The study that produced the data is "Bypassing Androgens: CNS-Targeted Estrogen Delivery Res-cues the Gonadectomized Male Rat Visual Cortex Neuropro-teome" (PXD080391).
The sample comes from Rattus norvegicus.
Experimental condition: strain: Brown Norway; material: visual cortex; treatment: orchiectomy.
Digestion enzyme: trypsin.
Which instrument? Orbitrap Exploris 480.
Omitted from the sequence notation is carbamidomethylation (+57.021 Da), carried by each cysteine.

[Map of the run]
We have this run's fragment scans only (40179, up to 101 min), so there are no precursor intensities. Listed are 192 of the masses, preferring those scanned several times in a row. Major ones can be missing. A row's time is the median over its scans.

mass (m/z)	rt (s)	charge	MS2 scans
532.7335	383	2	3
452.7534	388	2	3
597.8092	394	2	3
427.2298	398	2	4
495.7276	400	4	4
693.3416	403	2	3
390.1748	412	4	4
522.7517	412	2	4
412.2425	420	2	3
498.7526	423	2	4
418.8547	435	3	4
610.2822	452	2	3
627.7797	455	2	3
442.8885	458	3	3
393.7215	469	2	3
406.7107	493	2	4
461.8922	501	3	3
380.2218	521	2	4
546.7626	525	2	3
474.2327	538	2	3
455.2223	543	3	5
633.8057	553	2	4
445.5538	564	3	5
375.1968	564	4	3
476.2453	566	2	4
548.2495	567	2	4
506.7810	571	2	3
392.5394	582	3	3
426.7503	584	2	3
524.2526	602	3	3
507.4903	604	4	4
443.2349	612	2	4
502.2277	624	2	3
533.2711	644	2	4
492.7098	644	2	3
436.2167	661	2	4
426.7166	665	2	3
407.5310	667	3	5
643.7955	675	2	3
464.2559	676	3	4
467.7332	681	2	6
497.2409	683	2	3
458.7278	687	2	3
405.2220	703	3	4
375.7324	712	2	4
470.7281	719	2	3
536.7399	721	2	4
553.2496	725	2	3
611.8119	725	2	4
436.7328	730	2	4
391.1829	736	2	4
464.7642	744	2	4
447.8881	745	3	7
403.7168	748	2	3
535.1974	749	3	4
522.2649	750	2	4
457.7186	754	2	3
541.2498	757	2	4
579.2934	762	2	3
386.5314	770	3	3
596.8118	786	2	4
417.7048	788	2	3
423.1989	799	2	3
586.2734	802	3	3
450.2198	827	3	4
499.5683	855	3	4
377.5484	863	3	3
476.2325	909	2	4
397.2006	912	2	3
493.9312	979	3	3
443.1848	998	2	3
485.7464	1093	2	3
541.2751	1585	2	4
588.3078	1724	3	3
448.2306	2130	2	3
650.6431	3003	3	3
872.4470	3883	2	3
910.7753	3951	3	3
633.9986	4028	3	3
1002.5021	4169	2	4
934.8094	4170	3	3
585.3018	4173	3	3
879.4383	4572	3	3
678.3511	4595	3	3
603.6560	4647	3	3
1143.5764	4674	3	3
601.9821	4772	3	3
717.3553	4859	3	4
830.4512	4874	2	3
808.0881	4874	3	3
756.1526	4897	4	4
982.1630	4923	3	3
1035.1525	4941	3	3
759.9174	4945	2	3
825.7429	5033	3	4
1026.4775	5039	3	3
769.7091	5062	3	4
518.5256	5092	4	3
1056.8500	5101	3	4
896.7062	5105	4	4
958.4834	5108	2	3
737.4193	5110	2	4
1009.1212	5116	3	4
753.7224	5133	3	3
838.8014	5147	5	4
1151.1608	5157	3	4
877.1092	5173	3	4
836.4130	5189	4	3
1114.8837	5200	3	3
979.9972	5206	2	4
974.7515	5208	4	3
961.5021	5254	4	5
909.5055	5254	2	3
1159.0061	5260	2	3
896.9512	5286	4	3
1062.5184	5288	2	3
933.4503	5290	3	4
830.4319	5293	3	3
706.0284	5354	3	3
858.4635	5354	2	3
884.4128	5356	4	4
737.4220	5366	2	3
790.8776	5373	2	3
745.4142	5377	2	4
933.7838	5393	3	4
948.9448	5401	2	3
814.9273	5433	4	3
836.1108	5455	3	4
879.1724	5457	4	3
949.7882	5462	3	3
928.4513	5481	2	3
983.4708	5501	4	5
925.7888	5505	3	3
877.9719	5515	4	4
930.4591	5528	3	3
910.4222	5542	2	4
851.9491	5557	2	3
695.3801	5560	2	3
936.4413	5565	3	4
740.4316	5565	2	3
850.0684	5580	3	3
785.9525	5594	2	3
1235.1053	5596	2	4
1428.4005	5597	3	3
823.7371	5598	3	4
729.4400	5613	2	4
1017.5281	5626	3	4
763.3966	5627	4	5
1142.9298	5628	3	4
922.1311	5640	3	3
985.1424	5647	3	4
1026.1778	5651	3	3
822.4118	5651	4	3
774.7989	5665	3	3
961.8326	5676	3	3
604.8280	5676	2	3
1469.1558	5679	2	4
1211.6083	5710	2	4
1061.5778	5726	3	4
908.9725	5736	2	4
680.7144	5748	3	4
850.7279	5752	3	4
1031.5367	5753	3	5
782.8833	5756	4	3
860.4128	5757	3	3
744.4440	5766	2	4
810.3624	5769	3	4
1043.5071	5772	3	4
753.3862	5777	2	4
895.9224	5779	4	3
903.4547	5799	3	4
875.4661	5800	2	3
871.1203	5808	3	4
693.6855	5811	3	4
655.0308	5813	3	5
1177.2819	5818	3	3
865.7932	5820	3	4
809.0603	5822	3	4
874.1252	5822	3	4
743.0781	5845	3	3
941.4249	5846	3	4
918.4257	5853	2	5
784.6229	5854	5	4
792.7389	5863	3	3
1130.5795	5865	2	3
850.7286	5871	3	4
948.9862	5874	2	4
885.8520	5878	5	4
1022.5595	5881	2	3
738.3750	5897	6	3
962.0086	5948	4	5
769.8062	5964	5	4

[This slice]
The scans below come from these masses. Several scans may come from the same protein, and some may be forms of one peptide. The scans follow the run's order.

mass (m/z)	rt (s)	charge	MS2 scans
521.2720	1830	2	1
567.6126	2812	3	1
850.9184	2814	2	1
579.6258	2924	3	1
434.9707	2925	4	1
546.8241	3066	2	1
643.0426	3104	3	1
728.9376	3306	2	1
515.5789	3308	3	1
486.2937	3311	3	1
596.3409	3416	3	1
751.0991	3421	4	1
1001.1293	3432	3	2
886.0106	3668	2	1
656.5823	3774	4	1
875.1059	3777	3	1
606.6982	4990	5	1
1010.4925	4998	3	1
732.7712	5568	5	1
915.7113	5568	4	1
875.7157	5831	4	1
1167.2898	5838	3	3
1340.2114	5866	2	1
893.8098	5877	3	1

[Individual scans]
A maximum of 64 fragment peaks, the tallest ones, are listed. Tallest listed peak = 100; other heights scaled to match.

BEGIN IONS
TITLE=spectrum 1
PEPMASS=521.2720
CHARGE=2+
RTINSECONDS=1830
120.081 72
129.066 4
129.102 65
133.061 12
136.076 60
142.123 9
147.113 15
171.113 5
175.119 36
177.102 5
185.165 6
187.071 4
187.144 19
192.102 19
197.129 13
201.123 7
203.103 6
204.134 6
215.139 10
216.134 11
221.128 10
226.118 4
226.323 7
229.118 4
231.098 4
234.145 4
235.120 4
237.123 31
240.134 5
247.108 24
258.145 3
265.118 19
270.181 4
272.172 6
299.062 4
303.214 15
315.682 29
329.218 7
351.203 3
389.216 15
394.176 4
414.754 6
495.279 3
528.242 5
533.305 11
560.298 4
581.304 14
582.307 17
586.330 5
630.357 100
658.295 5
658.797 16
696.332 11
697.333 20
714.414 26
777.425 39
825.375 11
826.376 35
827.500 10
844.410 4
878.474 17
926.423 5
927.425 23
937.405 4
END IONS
Top hit: YTFPTEKR (99%)
Annotation:
ion	m/z
y1+	175.119
y2+	303.214
y4+	533.305
y5+	630.357
y5++	315.682
y6+	777.425
y6++	389.216
y7+	878.474
b2+	265.118
b2-H2O+	247.108
b3-H2O+	394.176
a2+	237.123
internal TE-CO	203.103
internal TE	231.098
internal EK-H2O	240.134
internal EK	258.145
Imm-F	120.081
Imm-Y	136.076
Further peaks fit a co-eluting peptide: LTEDSGYVR (2+), giving b2+ 215.139, y5+ 581.304, y6+ 696.332, y7+ 825.375, y8+ 926.423

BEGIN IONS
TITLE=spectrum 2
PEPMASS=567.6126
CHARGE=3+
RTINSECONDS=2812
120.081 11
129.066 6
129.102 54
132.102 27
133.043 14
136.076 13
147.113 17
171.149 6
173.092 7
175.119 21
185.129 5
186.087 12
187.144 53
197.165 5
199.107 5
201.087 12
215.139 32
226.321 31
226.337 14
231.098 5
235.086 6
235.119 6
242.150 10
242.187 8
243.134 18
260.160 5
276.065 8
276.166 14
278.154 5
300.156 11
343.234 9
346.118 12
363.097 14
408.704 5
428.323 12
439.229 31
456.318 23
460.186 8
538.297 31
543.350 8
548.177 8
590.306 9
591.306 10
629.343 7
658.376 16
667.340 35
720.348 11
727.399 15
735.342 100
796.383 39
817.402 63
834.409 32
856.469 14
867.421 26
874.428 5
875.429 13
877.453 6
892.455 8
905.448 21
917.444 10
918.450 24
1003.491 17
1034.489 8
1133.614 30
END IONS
Top hit: RFQSTDVAEEVYTR (99%)
Annotation:
ion	m/z
y1+	175.119
y2+	276.166
y3+	439.229
y4+	538.297
y5+	667.340
y6+	796.383
y7+	867.421
b6+	735.342
b7+	834.409
b8+	905.448
b9+	1034.489
b7-H2O++	408.704
a8+	877.453
internal VAE	300.156
Imm-F	120.081
Imm-Y	136.076
Further peaks fit a co-eluting peptide: KITISDCGQL (2+), giving y1+ 132.102, b2+ 242.187, y2+ 260.160, b3+ 343.234, b4+ 456.318, b5+ 543.350, b6+ 658.376, b8+ 875.429, b9+ 1003.491

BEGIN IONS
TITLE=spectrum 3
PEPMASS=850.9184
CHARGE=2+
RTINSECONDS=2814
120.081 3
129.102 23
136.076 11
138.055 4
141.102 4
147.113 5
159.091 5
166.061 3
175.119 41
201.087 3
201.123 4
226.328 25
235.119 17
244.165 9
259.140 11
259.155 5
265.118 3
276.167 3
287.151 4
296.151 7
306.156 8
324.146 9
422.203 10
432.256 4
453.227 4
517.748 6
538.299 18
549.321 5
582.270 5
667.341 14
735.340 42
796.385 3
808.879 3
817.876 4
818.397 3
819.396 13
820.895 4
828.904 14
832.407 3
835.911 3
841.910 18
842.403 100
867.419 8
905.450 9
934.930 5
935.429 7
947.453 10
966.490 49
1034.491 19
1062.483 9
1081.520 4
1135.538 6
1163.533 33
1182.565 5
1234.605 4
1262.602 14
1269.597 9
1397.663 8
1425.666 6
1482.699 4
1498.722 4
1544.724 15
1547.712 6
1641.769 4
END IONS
Same neutral mass as scan 2, in a different charge state and at about the same time. Shared peaks include scan 2's b8+, b9+, y1+, y2+, y4+, y5+, y6+ and y7+.
Top hit: RFQSTDVAEEVYTR (99%)
Annotation:
ion	m/z
y1+	175.119
y2+	276.167
y4+	538.299
y5+	667.341
y6+	796.385
y7+	867.419
y8+	966.490
y9+	1081.520
y10+	1182.565
y11+	1269.597
y12+	1397.663
y13+	1544.724
b6+	735.340
b8+	905.450
b8++	453.227
b9+	1034.491
b9++	517.748
b10+	1163.533
b10++	582.270
b11+	1262.602
b12+	1425.666
y2-NH3+	259.140
y3-NH3+	422.203
b2-NH3+	287.151
a10+	1135.538
a11+	1234.605
precursor-H2O++	841.910
precursor-NH3++	842.403
internal AE	201.087
internal YT	265.118
Imm-F	120.081
Imm-Y	136.076

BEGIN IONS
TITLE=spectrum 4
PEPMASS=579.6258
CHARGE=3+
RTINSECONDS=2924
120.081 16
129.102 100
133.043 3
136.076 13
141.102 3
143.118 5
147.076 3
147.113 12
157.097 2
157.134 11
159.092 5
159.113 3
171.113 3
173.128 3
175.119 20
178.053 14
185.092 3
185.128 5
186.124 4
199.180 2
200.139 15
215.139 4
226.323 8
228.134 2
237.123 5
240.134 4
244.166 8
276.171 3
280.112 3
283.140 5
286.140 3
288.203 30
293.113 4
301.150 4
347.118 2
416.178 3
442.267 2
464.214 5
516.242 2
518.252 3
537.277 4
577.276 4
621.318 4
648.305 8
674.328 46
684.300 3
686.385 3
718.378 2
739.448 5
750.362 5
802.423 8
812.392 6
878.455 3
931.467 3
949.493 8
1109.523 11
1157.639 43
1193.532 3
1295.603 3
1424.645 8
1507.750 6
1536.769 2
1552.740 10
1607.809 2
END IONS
Top hit: LAKEWCFKPCEIR (99%)
Annotation:
ion	m/z
y1+	175.119
y2+	288.203
y4+	577.276
y5+	674.328
y6+	802.423
y7+	949.493
y8+	1109.523
y9+	1295.603
y9++	648.305
y10+	1424.645
y11+	1552.740
y11+++	518.252
y12++	812.392
b2+	185.128
b4+	442.267
a2+	157.134
Imm-F	120.081
Imm-C(cam)	133.043
Imm-W	159.092

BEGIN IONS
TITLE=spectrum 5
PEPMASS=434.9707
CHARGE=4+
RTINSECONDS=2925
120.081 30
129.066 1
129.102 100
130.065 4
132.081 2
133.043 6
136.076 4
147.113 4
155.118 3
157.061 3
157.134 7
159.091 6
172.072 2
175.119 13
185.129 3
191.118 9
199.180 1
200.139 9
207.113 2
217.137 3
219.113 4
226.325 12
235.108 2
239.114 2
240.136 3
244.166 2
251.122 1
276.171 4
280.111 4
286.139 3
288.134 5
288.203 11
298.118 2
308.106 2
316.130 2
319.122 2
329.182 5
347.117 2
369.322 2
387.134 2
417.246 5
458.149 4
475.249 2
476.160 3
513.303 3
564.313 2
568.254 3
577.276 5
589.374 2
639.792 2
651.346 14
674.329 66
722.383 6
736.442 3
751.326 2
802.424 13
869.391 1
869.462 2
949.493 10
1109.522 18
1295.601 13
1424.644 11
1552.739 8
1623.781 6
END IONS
The same neutral mass as scan 4, in a different charge state and at about the same time. Recurring here: that scan's y4+, y5+, y6+, y7+, y8+, y9+, y10+ and y11+.
Top hit: LAKEWCFKPCEIR (99%)
Annotation:
ion	m/z
y1+	175.119
y2+	288.203
y3+	417.246
y4+	577.276
y5+	674.329
y6+	802.424
y7+	949.493
y7++	475.249
y8+	1109.522
y9+	1295.601
y10+	1424.644
y11+	1552.739
y12+	1623.781
b2+	185.129
y9-NH3++	639.792
a2+	157.134
internal AK	200.139
internal FK	276.171
internal CF-CO	280.111
internal EW-CO	288.134
internal EW-H2O	298.118
internal CF	308.106
internal EW	316.130
internal WC-CO	319.122
internal AKE	329.182
internal WC	347.117
internal PCE	387.134
internal EWC-H2O	458.149
internal EWC	476.160
Imm-F	120.081
Imm-C(cam)	133.043
Imm-W	159.091

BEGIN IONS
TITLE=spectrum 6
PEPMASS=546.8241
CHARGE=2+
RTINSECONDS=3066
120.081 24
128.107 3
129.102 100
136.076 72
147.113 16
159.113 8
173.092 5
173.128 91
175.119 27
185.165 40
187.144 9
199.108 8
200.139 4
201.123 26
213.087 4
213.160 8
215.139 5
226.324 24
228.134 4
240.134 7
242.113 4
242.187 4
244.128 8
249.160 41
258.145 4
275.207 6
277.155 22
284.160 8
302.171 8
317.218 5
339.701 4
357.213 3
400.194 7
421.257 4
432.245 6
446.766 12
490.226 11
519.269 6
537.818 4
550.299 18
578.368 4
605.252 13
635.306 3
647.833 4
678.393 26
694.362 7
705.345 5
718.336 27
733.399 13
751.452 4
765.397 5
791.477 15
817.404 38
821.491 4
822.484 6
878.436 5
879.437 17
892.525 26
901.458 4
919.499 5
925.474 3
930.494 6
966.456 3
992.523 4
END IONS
Top hit: SLTLKEVFR (99%)
Annotation:
ion	m/z
y1+	175.119
y3+	421.257
y4+	550.299
y5+	678.393
y5++	339.701
y6+	791.477
y7+	892.525
y7++	446.766
b2+	201.123
b3+	302.171
b3-H2O+	284.160
a2+	173.128
precursor-H2O++	537.818
internal KEV	357.213
Imm-F	120.081

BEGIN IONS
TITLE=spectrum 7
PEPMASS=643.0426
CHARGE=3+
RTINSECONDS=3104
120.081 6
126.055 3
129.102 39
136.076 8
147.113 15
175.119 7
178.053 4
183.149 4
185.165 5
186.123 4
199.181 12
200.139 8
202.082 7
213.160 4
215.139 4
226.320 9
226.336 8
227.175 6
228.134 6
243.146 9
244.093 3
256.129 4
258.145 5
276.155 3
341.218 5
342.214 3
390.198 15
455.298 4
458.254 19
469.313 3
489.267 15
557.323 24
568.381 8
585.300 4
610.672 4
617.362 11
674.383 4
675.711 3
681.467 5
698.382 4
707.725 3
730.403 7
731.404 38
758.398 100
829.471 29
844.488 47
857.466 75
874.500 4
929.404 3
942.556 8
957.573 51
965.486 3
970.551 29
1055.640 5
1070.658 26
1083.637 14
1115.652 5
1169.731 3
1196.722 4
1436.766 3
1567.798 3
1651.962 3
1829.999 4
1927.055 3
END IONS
Top hit: RAVMVSNVLLINKVNEK (99%)
Annotation:
ion	m/z
y1+	147.113
y2+	276.155
y3+	390.198
y4+	489.267
y5+	617.362
y6+	731.404
y7+	844.488
y8+	957.573
y9+	1070.658
y10+	1169.731
b4+	458.254
b5+	557.323
b7+	758.398
b8+	857.466
b9+	970.551
b10+	1083.637
b11+	1196.722
b15+	1651.962
y1-H2O+	129.102
y2-H2O+	258.145
a7+	730.403
a8+	829.471
a9+	942.556
a10+	1055.640
internal VL-CO	185.165
internal LL-CO	199.181
internal IN-CO	200.139
internal SN	202.082
internal VL	213.160
internal LL	227.175
internal IN	228.134
internal NK	243.146
internal NE	244.093
internal LIN	341.218
internal NKV	342.214
internal INKV	455.298
internal LINK	469.313

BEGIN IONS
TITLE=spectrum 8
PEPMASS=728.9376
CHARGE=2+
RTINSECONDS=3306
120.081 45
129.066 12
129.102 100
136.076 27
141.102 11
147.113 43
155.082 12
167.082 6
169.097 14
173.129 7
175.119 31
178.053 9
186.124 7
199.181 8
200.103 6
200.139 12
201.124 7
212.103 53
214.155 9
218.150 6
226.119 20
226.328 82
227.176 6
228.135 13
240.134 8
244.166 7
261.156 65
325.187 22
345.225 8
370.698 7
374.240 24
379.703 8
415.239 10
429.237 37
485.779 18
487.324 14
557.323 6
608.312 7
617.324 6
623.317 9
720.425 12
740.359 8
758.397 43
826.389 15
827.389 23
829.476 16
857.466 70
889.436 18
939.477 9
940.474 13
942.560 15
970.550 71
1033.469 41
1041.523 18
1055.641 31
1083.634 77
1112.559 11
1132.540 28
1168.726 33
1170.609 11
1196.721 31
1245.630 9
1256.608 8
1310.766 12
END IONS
Compared with scan 7, this peptide measures about 470.25 Da lighter. Recurring here: that scan's b5+, b7+, b8+, b9+, b10+, b11+ and y1+. Moved by the same mass: that scan's y6+ to 261.156 (y2+ here), y7+ to 374.240 (y3+ here), y8+ to 487.324 (y4+ here).
Top hit: RAVMVSNVLLINK (99%)
Annotation:
ion	m/z
y1+	147.113
y2+	261.156
y3+	374.240
y4+	487.324
b5+	557.323
b7+	758.397
b7++	379.703
b8+	857.466
b8++	429.237
b9+	970.550
b9++	485.779
b10+	1083.634
b11+	1196.721
b12+	1310.766
y1-H2O+	129.102
b7-H2O++	370.698
a8+	829.476
a9+	942.560
a10+	1055.641
a11+	1168.726
precursor-NH3++	720.425

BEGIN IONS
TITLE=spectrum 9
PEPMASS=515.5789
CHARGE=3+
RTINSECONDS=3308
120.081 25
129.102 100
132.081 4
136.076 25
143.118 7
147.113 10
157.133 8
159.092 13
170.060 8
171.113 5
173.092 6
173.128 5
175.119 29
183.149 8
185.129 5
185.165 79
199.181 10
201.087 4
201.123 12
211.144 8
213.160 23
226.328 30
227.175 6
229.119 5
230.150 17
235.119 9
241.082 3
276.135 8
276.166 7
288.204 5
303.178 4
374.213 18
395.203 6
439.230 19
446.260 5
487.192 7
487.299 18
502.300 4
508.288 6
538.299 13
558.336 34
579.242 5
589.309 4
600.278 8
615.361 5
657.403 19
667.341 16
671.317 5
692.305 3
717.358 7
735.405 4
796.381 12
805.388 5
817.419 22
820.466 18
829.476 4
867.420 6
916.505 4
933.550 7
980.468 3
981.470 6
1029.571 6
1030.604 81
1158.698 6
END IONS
Relative to scan 2, this peptide measures about 156.10 Da lighter. The peaks in common include scan 2's y1+, y2+, y3+, y4+, y5+, y6+ and y7+. Shifted by that mass: scan 2's b6+ to 579.242 (b5+ here).
Top hit: FQSTDVAEEVYTR (99%)
Annotation:
ion	m/z
y1+	175.119
y2+	276.166
y3+	439.230
y4+	538.299
y5+	667.341
y6+	796.381
y7+	867.420
b2+	276.135
b5+	579.242
Imm-F	120.081
Imm-Y	136.076

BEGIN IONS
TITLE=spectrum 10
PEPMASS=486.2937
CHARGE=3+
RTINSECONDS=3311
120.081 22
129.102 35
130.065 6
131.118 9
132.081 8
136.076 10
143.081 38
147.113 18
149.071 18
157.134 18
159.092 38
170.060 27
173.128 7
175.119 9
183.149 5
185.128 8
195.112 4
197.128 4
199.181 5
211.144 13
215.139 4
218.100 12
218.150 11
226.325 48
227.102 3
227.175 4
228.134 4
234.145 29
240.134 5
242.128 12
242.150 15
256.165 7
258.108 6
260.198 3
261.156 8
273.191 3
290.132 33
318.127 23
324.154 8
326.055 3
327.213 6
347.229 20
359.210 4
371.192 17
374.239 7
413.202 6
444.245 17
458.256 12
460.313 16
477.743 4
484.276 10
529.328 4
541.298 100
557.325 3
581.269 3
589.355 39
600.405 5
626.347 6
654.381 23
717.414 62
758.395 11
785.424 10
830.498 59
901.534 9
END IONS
Same neutral mass as scan 8, in a different charge state and at about the same time. Shared peaks include that scan's b5+, b7+, y1+, y2+ and y3+.
Top hit: RAVMVSNVLLINK (90%)
Annotation:
ion	m/z
y1+	147.113
y2+	261.156
y3+	374.239
y5+	600.405
b3+	327.213
b4+	458.256
b5+	557.325
b7+	758.395
y1-H2O+	129.102
b6-H2O+	626.347
b7-NH3++	371.192
a5+	529.328
Further peaks fit a co-eluting peptide: AALQELLSK (2+), giving b2+ 143.081, y2+ 234.145, b3+ 256.165, y3+ 347.229, y4+ 460.313, y5+ 589.355, y6+ 717.414, y7+ 830.498, y8+ 901.534

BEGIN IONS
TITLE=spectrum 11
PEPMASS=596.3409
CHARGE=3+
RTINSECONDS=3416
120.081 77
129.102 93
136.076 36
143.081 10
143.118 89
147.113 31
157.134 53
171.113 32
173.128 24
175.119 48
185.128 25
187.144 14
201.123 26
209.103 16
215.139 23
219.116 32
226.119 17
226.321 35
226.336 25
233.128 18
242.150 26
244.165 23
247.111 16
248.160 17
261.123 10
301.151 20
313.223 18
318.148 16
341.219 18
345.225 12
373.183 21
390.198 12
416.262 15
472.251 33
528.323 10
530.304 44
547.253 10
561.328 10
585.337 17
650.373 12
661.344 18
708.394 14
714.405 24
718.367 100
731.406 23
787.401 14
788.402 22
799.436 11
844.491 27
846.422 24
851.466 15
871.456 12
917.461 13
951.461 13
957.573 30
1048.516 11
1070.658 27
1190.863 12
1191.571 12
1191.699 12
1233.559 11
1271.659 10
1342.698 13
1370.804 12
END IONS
Compared with scan 7, this peptide measures about 140.11 Da lighter. Shared peaks include that scan's y1+, y3+, y6+, y7+, y8+ and y9+. Moved by the same mass: scan 7's b4+ to 318.148 (b3+ here).
Top hit: AVM[Oxidation]VSNVLLINKVNEK (99%)
Annotation:
ion	m/z
y1+	147.113
y3+	390.198
y6+	731.406
y7+	844.491
y8+	957.573
y9+	1070.658
y12+	1370.804
b2+	171.113
b3+	318.148
y1-H2O+	129.102
a2+	143.118
Further peaks fit a co-eluting peptide: AIGVLTSGGDAQGMNAAVR (3+), giving y1+ 175.119, b2+ 185.128, b3+ 242.150, b4+ 341.219, y3+ 345.225, y4+ 416.262, y5+ 530.304, y6+ 661.344, y7+ 718.367, y8+ 846.422, b10+ 871.456, y9+ 917.461, y13+ 1233.559

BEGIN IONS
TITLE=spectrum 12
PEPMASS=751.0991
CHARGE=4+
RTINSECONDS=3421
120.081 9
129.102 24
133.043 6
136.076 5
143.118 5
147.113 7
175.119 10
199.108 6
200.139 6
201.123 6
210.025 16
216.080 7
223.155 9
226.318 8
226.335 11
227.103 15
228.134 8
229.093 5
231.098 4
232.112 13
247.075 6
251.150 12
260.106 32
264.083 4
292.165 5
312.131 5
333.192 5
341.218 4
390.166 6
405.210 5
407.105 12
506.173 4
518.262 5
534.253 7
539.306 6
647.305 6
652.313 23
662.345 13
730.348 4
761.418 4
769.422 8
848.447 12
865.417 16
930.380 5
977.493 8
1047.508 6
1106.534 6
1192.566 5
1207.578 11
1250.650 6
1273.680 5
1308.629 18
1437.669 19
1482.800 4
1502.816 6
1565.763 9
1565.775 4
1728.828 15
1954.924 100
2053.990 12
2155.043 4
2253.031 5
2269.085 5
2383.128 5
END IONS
Top hit: VCMDLNNTVPEYKETTEESVKETER (99%)
Annotation:
ion	m/z
y1+	175.119
y3+	405.210
y4+	534.253
y5+	662.345
y6+	761.418
y7+	848.447
y8+	977.493
y9+	1106.534
y10+	1207.578
y11+	1308.629
y12+	1437.669
y13+	1565.763
y14+	1728.828
y16+	1954.924
y16+++	652.313
y17+	2053.990
y18+	2155.043
y19+	2269.085
y20+	2383.128
b2+	260.106
b4+	506.173
b8-H2O+	930.380
a2+	232.112
internal PE-CO	199.108
internal LN-CO	200.139
internal TV	201.123
internal PE	227.103
internal LN	228.134
internal NN	229.093
internal ET	231.098
internal MD	247.075
internal YK	292.165
internal PEY	390.166
internal CMD	407.105
internal PEYK	518.262
internal PEYKE	647.305
Imm-C(cam)	133.043
Imm-Y	136.076

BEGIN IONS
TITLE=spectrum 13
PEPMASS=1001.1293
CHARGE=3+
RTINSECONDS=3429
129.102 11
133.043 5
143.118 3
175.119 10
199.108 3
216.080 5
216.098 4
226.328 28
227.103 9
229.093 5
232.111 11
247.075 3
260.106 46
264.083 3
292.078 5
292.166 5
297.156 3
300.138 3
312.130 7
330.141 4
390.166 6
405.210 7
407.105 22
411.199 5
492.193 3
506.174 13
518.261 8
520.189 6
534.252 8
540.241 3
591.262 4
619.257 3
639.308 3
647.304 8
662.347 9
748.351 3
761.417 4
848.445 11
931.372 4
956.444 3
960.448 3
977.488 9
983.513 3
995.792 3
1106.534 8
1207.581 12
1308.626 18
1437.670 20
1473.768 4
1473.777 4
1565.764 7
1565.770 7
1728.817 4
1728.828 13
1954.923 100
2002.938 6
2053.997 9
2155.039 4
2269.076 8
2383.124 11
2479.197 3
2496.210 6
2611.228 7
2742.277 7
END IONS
The same neutral mass as scan 12, in a different charge state and at about the same time. Shared peaks include that scan's y12+, y13+, y14+, y16+, y17+, y18+, y19+ and y20+.
Top hit: VCMDLNNTVPEYKETTEESVKETER (99%)
Annotation:
ion	m/z
y1+	175.119
y3+	405.210
y4+	534.252
y5+	662.347
y6+	761.417
y7+	848.445
y8+	977.488
y9+	1106.534
y10+	1207.581
y11+	1308.626
y12+	1437.670
y13+	1565.764
y14+	1728.828
y16+	1954.923
y17+	2053.997
y18+	2155.039
y19+	2269.076
y20+	2383.124
y21+	2496.210
y22+	2611.228
y23+	2742.277
b2+	260.106
b4+	506.174
b5+	619.257
y21-NH3+	2479.197
b8-NH3+	931.372
a2+	232.111
a5+	591.262
internal PE-CO	199.108
internal NT	216.098
internal PE	227.103
internal NN	229.093
internal MD	247.075
internal CM-CO	264.083
internal CM	292.078
internal YK	292.166
internal NNT-H2O	312.130
internal NNT	330.141
internal PEY	390.166
internal CMD	407.105
internal PEYK	518.261
internal CMDL	520.189
internal PEYKE	647.304
internal PEYKET	748.351
Imm-C(cam)	133.043

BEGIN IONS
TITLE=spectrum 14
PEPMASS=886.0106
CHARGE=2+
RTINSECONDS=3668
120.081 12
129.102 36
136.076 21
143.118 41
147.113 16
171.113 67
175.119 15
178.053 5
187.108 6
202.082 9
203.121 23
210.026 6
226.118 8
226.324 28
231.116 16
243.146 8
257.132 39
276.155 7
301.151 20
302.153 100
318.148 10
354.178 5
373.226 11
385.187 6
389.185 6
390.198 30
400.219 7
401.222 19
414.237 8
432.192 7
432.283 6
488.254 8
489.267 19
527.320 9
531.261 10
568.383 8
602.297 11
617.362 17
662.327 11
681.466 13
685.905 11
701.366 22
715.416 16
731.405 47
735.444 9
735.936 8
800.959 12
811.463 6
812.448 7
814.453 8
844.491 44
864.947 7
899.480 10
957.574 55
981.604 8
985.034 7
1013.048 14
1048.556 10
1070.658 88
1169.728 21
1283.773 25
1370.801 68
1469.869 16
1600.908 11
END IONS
Against scan 11, the neutral mass is about 15.99 Da lighter. Recurring here: scan 11's b2+, y1+, y3+, y6+, y7+, y8+, y9+ and y12+. Moved by the same mass: that scan's b3+ to 302.153.
Top hit: AVMVSNVLLINKVNEK (99%)
Annotation:
ion	m/z
y1+	147.113
y2+	276.155
y3+	390.198
y4+	489.267
y5+	617.362
y6+	731.405
y7+	844.491
y8+	957.574
y9+	1070.658
y10+	1169.728
y11+	1283.773
y12+	1370.801
y12++	685.905
y13+	1469.869
y13++	735.444
y14+	1600.908
y14++	800.959
b2+	171.113
b3+	302.153
b4+	401.222
b5+	488.254
b6+	602.297
b7+	701.366
b8+	814.453
y1-H2O+	129.102
y9-NH3++	527.320
a2+	143.118
a4+	373.226
internal VS	187.108
internal SN	202.082
internal VM-CO	203.121
internal VM	231.116
internal NK	243.146
internal VSN	301.151
internal MVS	318.148
internal VSNV	400.219
internal SNVL	414.237
internal MVSN	432.192

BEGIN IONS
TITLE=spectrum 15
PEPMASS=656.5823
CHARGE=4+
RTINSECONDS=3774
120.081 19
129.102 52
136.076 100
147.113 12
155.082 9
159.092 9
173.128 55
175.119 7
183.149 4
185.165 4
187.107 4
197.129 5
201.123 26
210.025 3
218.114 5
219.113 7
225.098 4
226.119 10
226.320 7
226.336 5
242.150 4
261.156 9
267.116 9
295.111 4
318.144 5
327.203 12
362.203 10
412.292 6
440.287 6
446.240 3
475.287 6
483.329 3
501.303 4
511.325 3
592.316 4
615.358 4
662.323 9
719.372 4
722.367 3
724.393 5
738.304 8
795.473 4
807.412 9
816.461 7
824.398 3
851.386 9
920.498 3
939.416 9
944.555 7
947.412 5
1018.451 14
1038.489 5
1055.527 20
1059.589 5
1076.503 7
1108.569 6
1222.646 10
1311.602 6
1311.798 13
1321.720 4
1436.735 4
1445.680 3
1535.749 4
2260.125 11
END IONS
Top hit: SLYPGYKNYTDVYDKNNLLTNK (99%)
Annotation:
ion	m/z
y1+	147.113
y2+	261.156
y3+	362.203
y4+	475.287
y7+	816.461
y8+	944.555
y9+	1059.589
y10+	1222.646
y11+	1321.720
y12+	1436.735
y19+	2260.125
b2+	201.123
y1-H2O+	129.102
a2+	173.128
internal PG	155.082
internal YPG	318.144
internal PGYK	446.240
Imm-Y	136.076

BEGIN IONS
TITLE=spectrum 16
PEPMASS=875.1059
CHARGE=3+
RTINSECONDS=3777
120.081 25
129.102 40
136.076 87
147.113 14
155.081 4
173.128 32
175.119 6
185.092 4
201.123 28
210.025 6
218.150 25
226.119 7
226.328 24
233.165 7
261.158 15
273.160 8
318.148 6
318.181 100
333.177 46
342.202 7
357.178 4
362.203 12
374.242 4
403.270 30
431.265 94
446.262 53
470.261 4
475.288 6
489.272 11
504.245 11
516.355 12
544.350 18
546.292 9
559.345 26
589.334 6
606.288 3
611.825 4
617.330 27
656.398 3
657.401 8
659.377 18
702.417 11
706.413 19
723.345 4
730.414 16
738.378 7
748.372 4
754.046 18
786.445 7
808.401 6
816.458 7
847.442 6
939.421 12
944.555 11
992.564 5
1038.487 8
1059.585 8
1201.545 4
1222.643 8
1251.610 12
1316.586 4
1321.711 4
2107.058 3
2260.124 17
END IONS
Same neutral mass as scan 15, at another charge and at about the same time. The peaks in common include that scan's y3+, y4+, y7+, y8+, y9+, y10+, y11+ and y19+.
Top hit: SLYPGYKNYTDVYDKNNLLTNK (98%)
Annotation:
ion	m/z
y1+	147.113
y2+	261.158
y3+	362.203
y4+	475.288
y6+	702.417
y7+	816.458
y8+	944.555
y9+	1059.585
y10+	1222.643
y10++	611.825
y11+	1321.711
y19+	2260.124
y19+++	754.046
y20+++	808.401
b2+	201.123
y1-H2O+	129.102
a2+	173.128
internal PGYKNY	723.345
Imm-Y	136.076

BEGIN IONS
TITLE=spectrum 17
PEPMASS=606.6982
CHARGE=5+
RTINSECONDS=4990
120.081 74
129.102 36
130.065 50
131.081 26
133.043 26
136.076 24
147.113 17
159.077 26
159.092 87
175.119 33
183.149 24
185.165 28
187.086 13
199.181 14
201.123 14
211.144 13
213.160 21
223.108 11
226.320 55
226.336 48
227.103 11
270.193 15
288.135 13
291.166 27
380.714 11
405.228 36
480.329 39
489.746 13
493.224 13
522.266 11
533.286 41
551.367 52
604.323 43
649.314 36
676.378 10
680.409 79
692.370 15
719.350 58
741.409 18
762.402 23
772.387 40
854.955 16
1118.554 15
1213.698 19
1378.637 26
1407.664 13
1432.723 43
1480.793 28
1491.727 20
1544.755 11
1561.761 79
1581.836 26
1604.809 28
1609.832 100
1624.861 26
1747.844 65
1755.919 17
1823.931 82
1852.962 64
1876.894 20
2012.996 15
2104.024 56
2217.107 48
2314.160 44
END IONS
Top hit: GTFVHSTWTCPMEVLRDHLLGVSDSGK (90%)
Annotation:
ion	m/z
y1+	147.113
y3+	291.166
y5+	493.224
y7+	649.314
y8+	762.402
y15+	1624.861
y16+	1755.919
y17+	1852.962
y18+	2012.996
b2+	159.077
y1-H2O+	129.102
b3-H2O+	288.135
a2+	131.081
Imm-F	120.081
Imm-C(cam)	133.043
Imm-W	159.092
Further peaks fit a co-eluting peptide: RIPLAEWESRIEEVDAQMVR (4+), giving y1+ 175.119, b2+ 270.193, y3+ 405.228, b4+ 480.329, y4+ 533.286, b5+ 551.367, y5+ 604.323, b6+ 680.409, y6+ 719.350, y12+ 1432.723, b12+ 1480.793, y13+ 1561.761, b13+ 1609.832, y14+ 1747.844, b15+ 1823.931, y15+ 1876.894

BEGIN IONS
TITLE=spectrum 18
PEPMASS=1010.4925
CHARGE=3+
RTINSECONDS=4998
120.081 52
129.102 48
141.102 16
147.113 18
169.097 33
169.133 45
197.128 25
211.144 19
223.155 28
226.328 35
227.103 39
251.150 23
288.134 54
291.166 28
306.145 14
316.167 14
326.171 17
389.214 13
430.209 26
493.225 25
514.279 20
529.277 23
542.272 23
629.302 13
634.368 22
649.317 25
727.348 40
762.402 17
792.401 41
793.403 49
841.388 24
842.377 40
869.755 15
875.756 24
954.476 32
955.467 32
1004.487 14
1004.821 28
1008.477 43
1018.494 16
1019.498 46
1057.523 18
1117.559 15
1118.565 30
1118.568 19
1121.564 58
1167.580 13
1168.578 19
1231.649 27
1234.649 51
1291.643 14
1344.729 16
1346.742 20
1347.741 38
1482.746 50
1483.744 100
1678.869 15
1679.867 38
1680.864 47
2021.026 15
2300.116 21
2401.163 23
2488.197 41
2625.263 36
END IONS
Same neutral mass as scan 17, in a different charge state and at about the same time. Recurring here: scan 17's y1+, y3+, y5+, y7+ and y8+.
Top hit: GTFVHSTWTCPMEVLRDHLLGVSDSGK (90%)
Annotation:
ion	m/z
y1+	147.113
y3+	291.166
y5+	493.225
y7+	649.317
y8+	762.402
y19++	1057.523
y20+	2300.116
y21+	2401.163
y22+	2488.197
y23+	2625.263
b3+	306.145
b5+	542.272
b6+	629.302
y1-H2O+	129.102
b3-H2O+	288.134
a5+	514.279
precursor-H2O+++	1004.487
precursor-NH3+++	1004.821
Imm-F	120.081

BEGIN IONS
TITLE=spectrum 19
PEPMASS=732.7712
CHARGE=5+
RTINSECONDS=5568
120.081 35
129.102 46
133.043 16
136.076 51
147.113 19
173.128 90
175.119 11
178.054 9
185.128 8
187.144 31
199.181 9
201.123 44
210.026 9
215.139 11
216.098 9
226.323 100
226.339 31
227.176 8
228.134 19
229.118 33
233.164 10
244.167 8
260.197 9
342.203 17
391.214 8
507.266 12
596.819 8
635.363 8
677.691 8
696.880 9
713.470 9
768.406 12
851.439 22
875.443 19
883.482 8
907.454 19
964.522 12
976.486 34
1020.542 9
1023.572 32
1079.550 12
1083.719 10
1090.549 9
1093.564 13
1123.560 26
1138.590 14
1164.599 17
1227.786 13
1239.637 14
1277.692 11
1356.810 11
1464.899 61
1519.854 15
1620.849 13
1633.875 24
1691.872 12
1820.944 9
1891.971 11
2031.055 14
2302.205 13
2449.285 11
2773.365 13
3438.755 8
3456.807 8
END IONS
Top hit: TLKNGTTTACYFGTIHTDSSLILAEITDKFGQR (90%)
Annotation:
ion	m/z
y1+	175.119
y4+	507.266
y5+	635.363
y7+	851.439
y8+	964.522
y9+	1093.564
y10+	1164.599
y11+	1277.692
y18+	2031.055
y18+++	677.691
y21+	2302.205
y22+	2449.285
b2+	215.139
a2+	187.144
Imm-F	120.081
Imm-C(cam)	133.043
Imm-Y	136.076

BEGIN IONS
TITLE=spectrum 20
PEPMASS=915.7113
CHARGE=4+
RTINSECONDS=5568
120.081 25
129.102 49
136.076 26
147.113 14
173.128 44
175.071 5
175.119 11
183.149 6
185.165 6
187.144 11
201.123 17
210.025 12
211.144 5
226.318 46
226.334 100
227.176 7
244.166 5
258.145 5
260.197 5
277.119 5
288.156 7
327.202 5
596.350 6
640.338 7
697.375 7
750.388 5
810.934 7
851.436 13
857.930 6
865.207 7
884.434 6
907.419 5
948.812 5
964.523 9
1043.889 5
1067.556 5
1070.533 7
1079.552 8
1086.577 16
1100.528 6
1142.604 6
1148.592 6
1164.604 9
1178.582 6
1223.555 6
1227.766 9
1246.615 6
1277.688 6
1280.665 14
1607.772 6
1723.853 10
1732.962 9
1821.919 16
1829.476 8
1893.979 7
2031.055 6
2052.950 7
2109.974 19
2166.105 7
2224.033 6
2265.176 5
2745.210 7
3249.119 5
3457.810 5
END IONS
The same neutral mass as scan 19, at another charge and at about the same time. Shared peaks include that scan's y1+, y7+, y8+, y10+, y11+ and y18+.
Top hit: TLKNGTTTACYFGTIHTDSSLILAEITDKFGQR (90%)
Annotation:
ion	m/z
y1+	175.119
y6+	750.388
y7+	851.436
y8+	964.523
y10+	1164.604
y11+	1277.688
y17+	1893.979
y18+	2031.055
y21-H2O++	1142.604
b19-NH3+	2052.950
a2+	187.144
Imm-F	120.081
Imm-Y	136.076

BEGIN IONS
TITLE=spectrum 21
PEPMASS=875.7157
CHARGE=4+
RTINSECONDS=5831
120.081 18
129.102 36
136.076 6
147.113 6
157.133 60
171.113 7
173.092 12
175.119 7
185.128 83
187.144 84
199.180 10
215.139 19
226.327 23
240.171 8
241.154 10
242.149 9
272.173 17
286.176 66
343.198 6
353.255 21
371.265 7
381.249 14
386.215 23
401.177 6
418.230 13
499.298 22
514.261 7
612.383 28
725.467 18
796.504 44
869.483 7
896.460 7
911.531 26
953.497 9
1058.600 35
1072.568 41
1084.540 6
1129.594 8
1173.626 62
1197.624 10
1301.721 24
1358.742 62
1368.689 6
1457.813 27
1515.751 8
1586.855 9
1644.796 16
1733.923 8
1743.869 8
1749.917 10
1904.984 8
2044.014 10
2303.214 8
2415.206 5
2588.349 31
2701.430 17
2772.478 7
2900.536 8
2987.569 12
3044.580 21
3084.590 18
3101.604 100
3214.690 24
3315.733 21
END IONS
Top hit: LATLGGSQALGLDREIGNFEVGKDFDALLINPR (99%)
Annotation:
ion	m/z
y1+	175.119
y2+	272.173
y3+	386.215
y4+	499.298
y5+	612.383
y6+	725.467
y7+	796.504
y8+	911.531
y9+	1058.600
y10+	1173.626
y11+	1301.721
y12+	1358.742
y13+	1457.813
y14+	1586.855
y15+	1733.923
y17+	1904.984
y20+	2303.214
y23+	2588.349
y24+	2701.430
y25+	2772.478
y26+	2900.536
y27+	2987.569
y28+	3044.580
y29+	3101.604
y30+	3214.690
y31+	3315.733
y32+++	1129.594
b2+	185.128
b3+	286.176
y29-NH3+	3084.590
b4-H2O+	381.249
b18-NH3+	1749.917
a2+	157.133
internal LG	171.113
internal AT	173.092
internal TL-CO	187.144
internal TL	215.139
internal ALG	242.149
internal ATLG	343.198
internal DRE	401.177
internal LDRE	514.261
Imm-F	120.081

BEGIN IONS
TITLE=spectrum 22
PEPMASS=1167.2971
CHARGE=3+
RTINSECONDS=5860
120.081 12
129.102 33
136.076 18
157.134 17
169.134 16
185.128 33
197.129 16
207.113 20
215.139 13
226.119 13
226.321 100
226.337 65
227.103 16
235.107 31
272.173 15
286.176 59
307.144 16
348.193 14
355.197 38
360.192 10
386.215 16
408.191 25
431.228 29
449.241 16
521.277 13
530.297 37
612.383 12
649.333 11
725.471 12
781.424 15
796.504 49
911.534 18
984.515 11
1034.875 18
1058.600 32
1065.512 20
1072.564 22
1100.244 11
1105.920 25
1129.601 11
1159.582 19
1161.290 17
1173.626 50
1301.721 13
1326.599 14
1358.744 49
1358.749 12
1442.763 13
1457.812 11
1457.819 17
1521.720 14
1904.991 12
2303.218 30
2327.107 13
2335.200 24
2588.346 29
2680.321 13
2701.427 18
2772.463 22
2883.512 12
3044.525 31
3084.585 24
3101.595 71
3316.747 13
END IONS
Same neutral mass as scan 21, at another charge and at about the same time. Recurring here: scan 21's y13+, y17+, y20+, y23+, y24+, y25+, y29+ and y32+++.
Top hit: LATLGGSQALGLDREIGNFEVGKDFDALLINPR (90%)
Annotation:
ion	m/z
y2+	272.173
y3+	386.215
y5+	612.383
y6+	725.471
y7+	796.504
y8+	911.534
y9+	1058.600
y10+	1173.626
y11+	1301.721
y12+	1358.744
y13+	1457.812
y17+	1904.991
y20+	2303.218
y23+	2588.346
y24+	2701.427
y25+	2772.463
y29+	3101.595
y31+++	1105.920
y32+++	1129.601
b2+	185.128
b3+	286.176
y26-NH3+	2883.512
y29-NH3+	3084.585
b9-H2O+	781.424
a2+	157.134
precursor-H2O+++	1161.290
internal TL-H2O	197.129
internal TL	215.139
Imm-F	120.081
Further peaks fit a co-eluting peptide: AYLTVLGVPEKPQISGFSSPVMEGDLMQLTCK (3+), giving b2+ 235.107, y2+ 307.144, b3+ 348.193, y3+ 408.191, b4+ 449.241, y4+ 521.277, y5+ 649.333, y9+ 1065.512, y13+ 1521.720

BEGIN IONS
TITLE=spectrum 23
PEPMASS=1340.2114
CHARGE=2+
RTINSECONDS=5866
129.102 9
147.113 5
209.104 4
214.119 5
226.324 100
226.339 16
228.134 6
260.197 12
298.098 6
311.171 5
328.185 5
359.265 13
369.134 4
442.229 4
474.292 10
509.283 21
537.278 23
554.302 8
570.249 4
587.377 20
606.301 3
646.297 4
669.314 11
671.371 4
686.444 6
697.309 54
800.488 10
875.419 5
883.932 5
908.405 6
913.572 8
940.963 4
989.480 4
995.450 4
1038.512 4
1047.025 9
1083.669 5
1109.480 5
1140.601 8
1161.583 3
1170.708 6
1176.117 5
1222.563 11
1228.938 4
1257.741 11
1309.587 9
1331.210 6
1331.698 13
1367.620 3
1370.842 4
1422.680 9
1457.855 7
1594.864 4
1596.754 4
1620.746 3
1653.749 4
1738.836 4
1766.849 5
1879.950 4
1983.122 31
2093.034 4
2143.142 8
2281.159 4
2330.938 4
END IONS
Top hit: GASIAHCPNSNLSLSSGLLNVLDVLK (99%)
Annotation:
ion	m/z
y1+	147.113
y2+	260.197
y3+	359.265
y4+	474.292
y5+	587.377
y6+	686.444
y7+	800.488
y8+	913.572
y10+	1083.669
y11+	1170.708
y12+	1257.741
y14+	1457.855
y19+	1983.122
y20+	2143.142
y21++	1140.601
y22++	1176.117
b6+	537.278
b7+	697.309
b9+	908.405
b11+	1109.480
b12+	1222.563
b13+	1309.587
b14+	1422.680
b16+	1596.754
b18+	1766.849
b18++	883.932
b21+	2093.034
b21++	1047.025
y1-H2O+	129.102
b4-H2O+	311.171
b13-H2O++	646.297
b18-NH3++	875.419
b21-NH3++	1038.512
a6+	509.283
a7+	669.314
precursor-H2O++	1331.210
precursor-NH3++	1331.698
internal AH	209.104
internal NV	214.119
internal NL	228.134
internal HC	298.098
internal VLD	328.185
internal AHC	369.134
internal NVLD	442.229

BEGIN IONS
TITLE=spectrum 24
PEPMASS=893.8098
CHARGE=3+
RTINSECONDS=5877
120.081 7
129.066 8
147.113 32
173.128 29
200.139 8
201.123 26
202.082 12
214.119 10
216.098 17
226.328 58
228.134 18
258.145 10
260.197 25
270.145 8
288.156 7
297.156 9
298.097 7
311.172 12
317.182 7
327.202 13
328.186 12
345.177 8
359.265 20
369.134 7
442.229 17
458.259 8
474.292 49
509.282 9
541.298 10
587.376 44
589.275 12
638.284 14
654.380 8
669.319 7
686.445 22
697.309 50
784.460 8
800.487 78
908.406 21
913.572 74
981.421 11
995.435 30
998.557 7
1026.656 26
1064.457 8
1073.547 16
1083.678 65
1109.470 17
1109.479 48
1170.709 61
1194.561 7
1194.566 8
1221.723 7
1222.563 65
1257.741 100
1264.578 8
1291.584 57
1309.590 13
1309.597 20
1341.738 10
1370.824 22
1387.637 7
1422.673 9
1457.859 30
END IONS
Same neutral mass as scan 23, in a different charge state and at about the same time. The peaks in common include scan 23's y5+, y6+, y7+, y8+, y10+, y11+, y12+ and y14+.
Top hit: GASIAHCPNSNLSLSSGLLNVLDVLK (99%)
Annotation:
ion	m/z
y1+	147.113
y2+	260.197
y3+	359.265
y4+	474.292
y5+	587.376
y6+	686.445
y7+	800.487
y8+	913.572
y9+	1026.656
y10+	1083.678
y11+	1170.709
y12+	1257.741
y13+	1370.824
y14+	1457.859
b2+	129.066
b3+	216.098
b7+	697.309
b9+	908.406
b10+	995.435
b11+	1109.479
b12+	1222.563
b13+	1309.597
b14+	1422.673
b4-H2O+	311.172
b13-H2O+	1291.584
a12+	1194.566
internal SI-CO	173.128
internal NL-CO	200.139
internal SI	201.123
internal NS	202.082
internal NV	214.119
internal NL	228.134
internal SGL	258.145
internal SLS-H2O	270.145
internal SLS	288.156
internal HC	298.097
internal LNV	327.202
internal VLD	328.186
internal LSSG	345.177
internal AHC	369.134
internal NVLD	442.229

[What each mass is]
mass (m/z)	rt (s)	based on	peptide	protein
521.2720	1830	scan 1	YTFPTEKR	Gda
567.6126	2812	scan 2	RFQSTDVAEEVYTR	Gda
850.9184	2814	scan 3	RFQSTDVAEEVYTR	Gda
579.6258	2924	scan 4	LAKEWCFKPCEIR	Gda
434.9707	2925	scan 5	LAKEWCFKPCEIR	Gda
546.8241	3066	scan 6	SLTLKEVFR	Gda
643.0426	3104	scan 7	RAVMVSNVLLINKVNEK	Gda
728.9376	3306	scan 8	RAVMVSNVLLINK	Gda
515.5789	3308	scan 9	FQSTDVAEEVYTR	Gda
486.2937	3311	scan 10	RAVMVSNVLLINK	Gda
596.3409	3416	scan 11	AVM[Oxidation]VSNVLLINKVNEK	Gda
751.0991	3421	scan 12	VCMDLNNTVPEYKETTEESVKETER	Gda
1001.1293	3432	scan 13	VCMDLNNTVPEYKETTEESVKETER	Gda
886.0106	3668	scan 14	AVMVSNVLLINKVNEK	Gda
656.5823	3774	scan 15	SLYPGYKNYTDVYDKNNLLTNK	Gda
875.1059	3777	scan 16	SLYPGYKNYTDVYDKNNLLTNK	Gda
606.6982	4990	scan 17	GTFVHSTWTCPMEVLRDHLLGVSDSGK	Gda
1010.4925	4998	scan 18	GTFVHSTWTCPMEVLRDHLLGVSDSGK	Gda
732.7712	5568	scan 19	TLKNGTTTACYFGTIHTDSSLILAEITDKFGQR	Gda
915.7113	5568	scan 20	TLKNGTTTACYFGTIHTDSSLILAEITDKFGQR	Gda
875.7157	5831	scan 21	LATLGGSQALGLDREIGNFEVGKDFDALLINPR	Gda
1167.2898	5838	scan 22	LATLGGSQALGLDREIGNFEVGKDFDALLINPR	Gda
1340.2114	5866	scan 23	GASIAHCPNSNLSLSSGLLNVLDVLK	Gda
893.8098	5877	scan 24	GASIAHCPNSNLSLSSGLLNVLDVLK	Gda

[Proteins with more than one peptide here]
- Scans 1, 2, 3, 4, 5, 6, 7, 8, 9, 10, 11, 12, 13, 14, 15, 16, 17, 18, 19, 20, 21, 22, 23 and 24: 14 peptides of Guanine deaminase (Gda, Q9WTT6). These scans cover residues 15-41, 54-66, 106-126, 131-163, 169-193, 253-274, 295-320 and 345-403 of its 454 residues.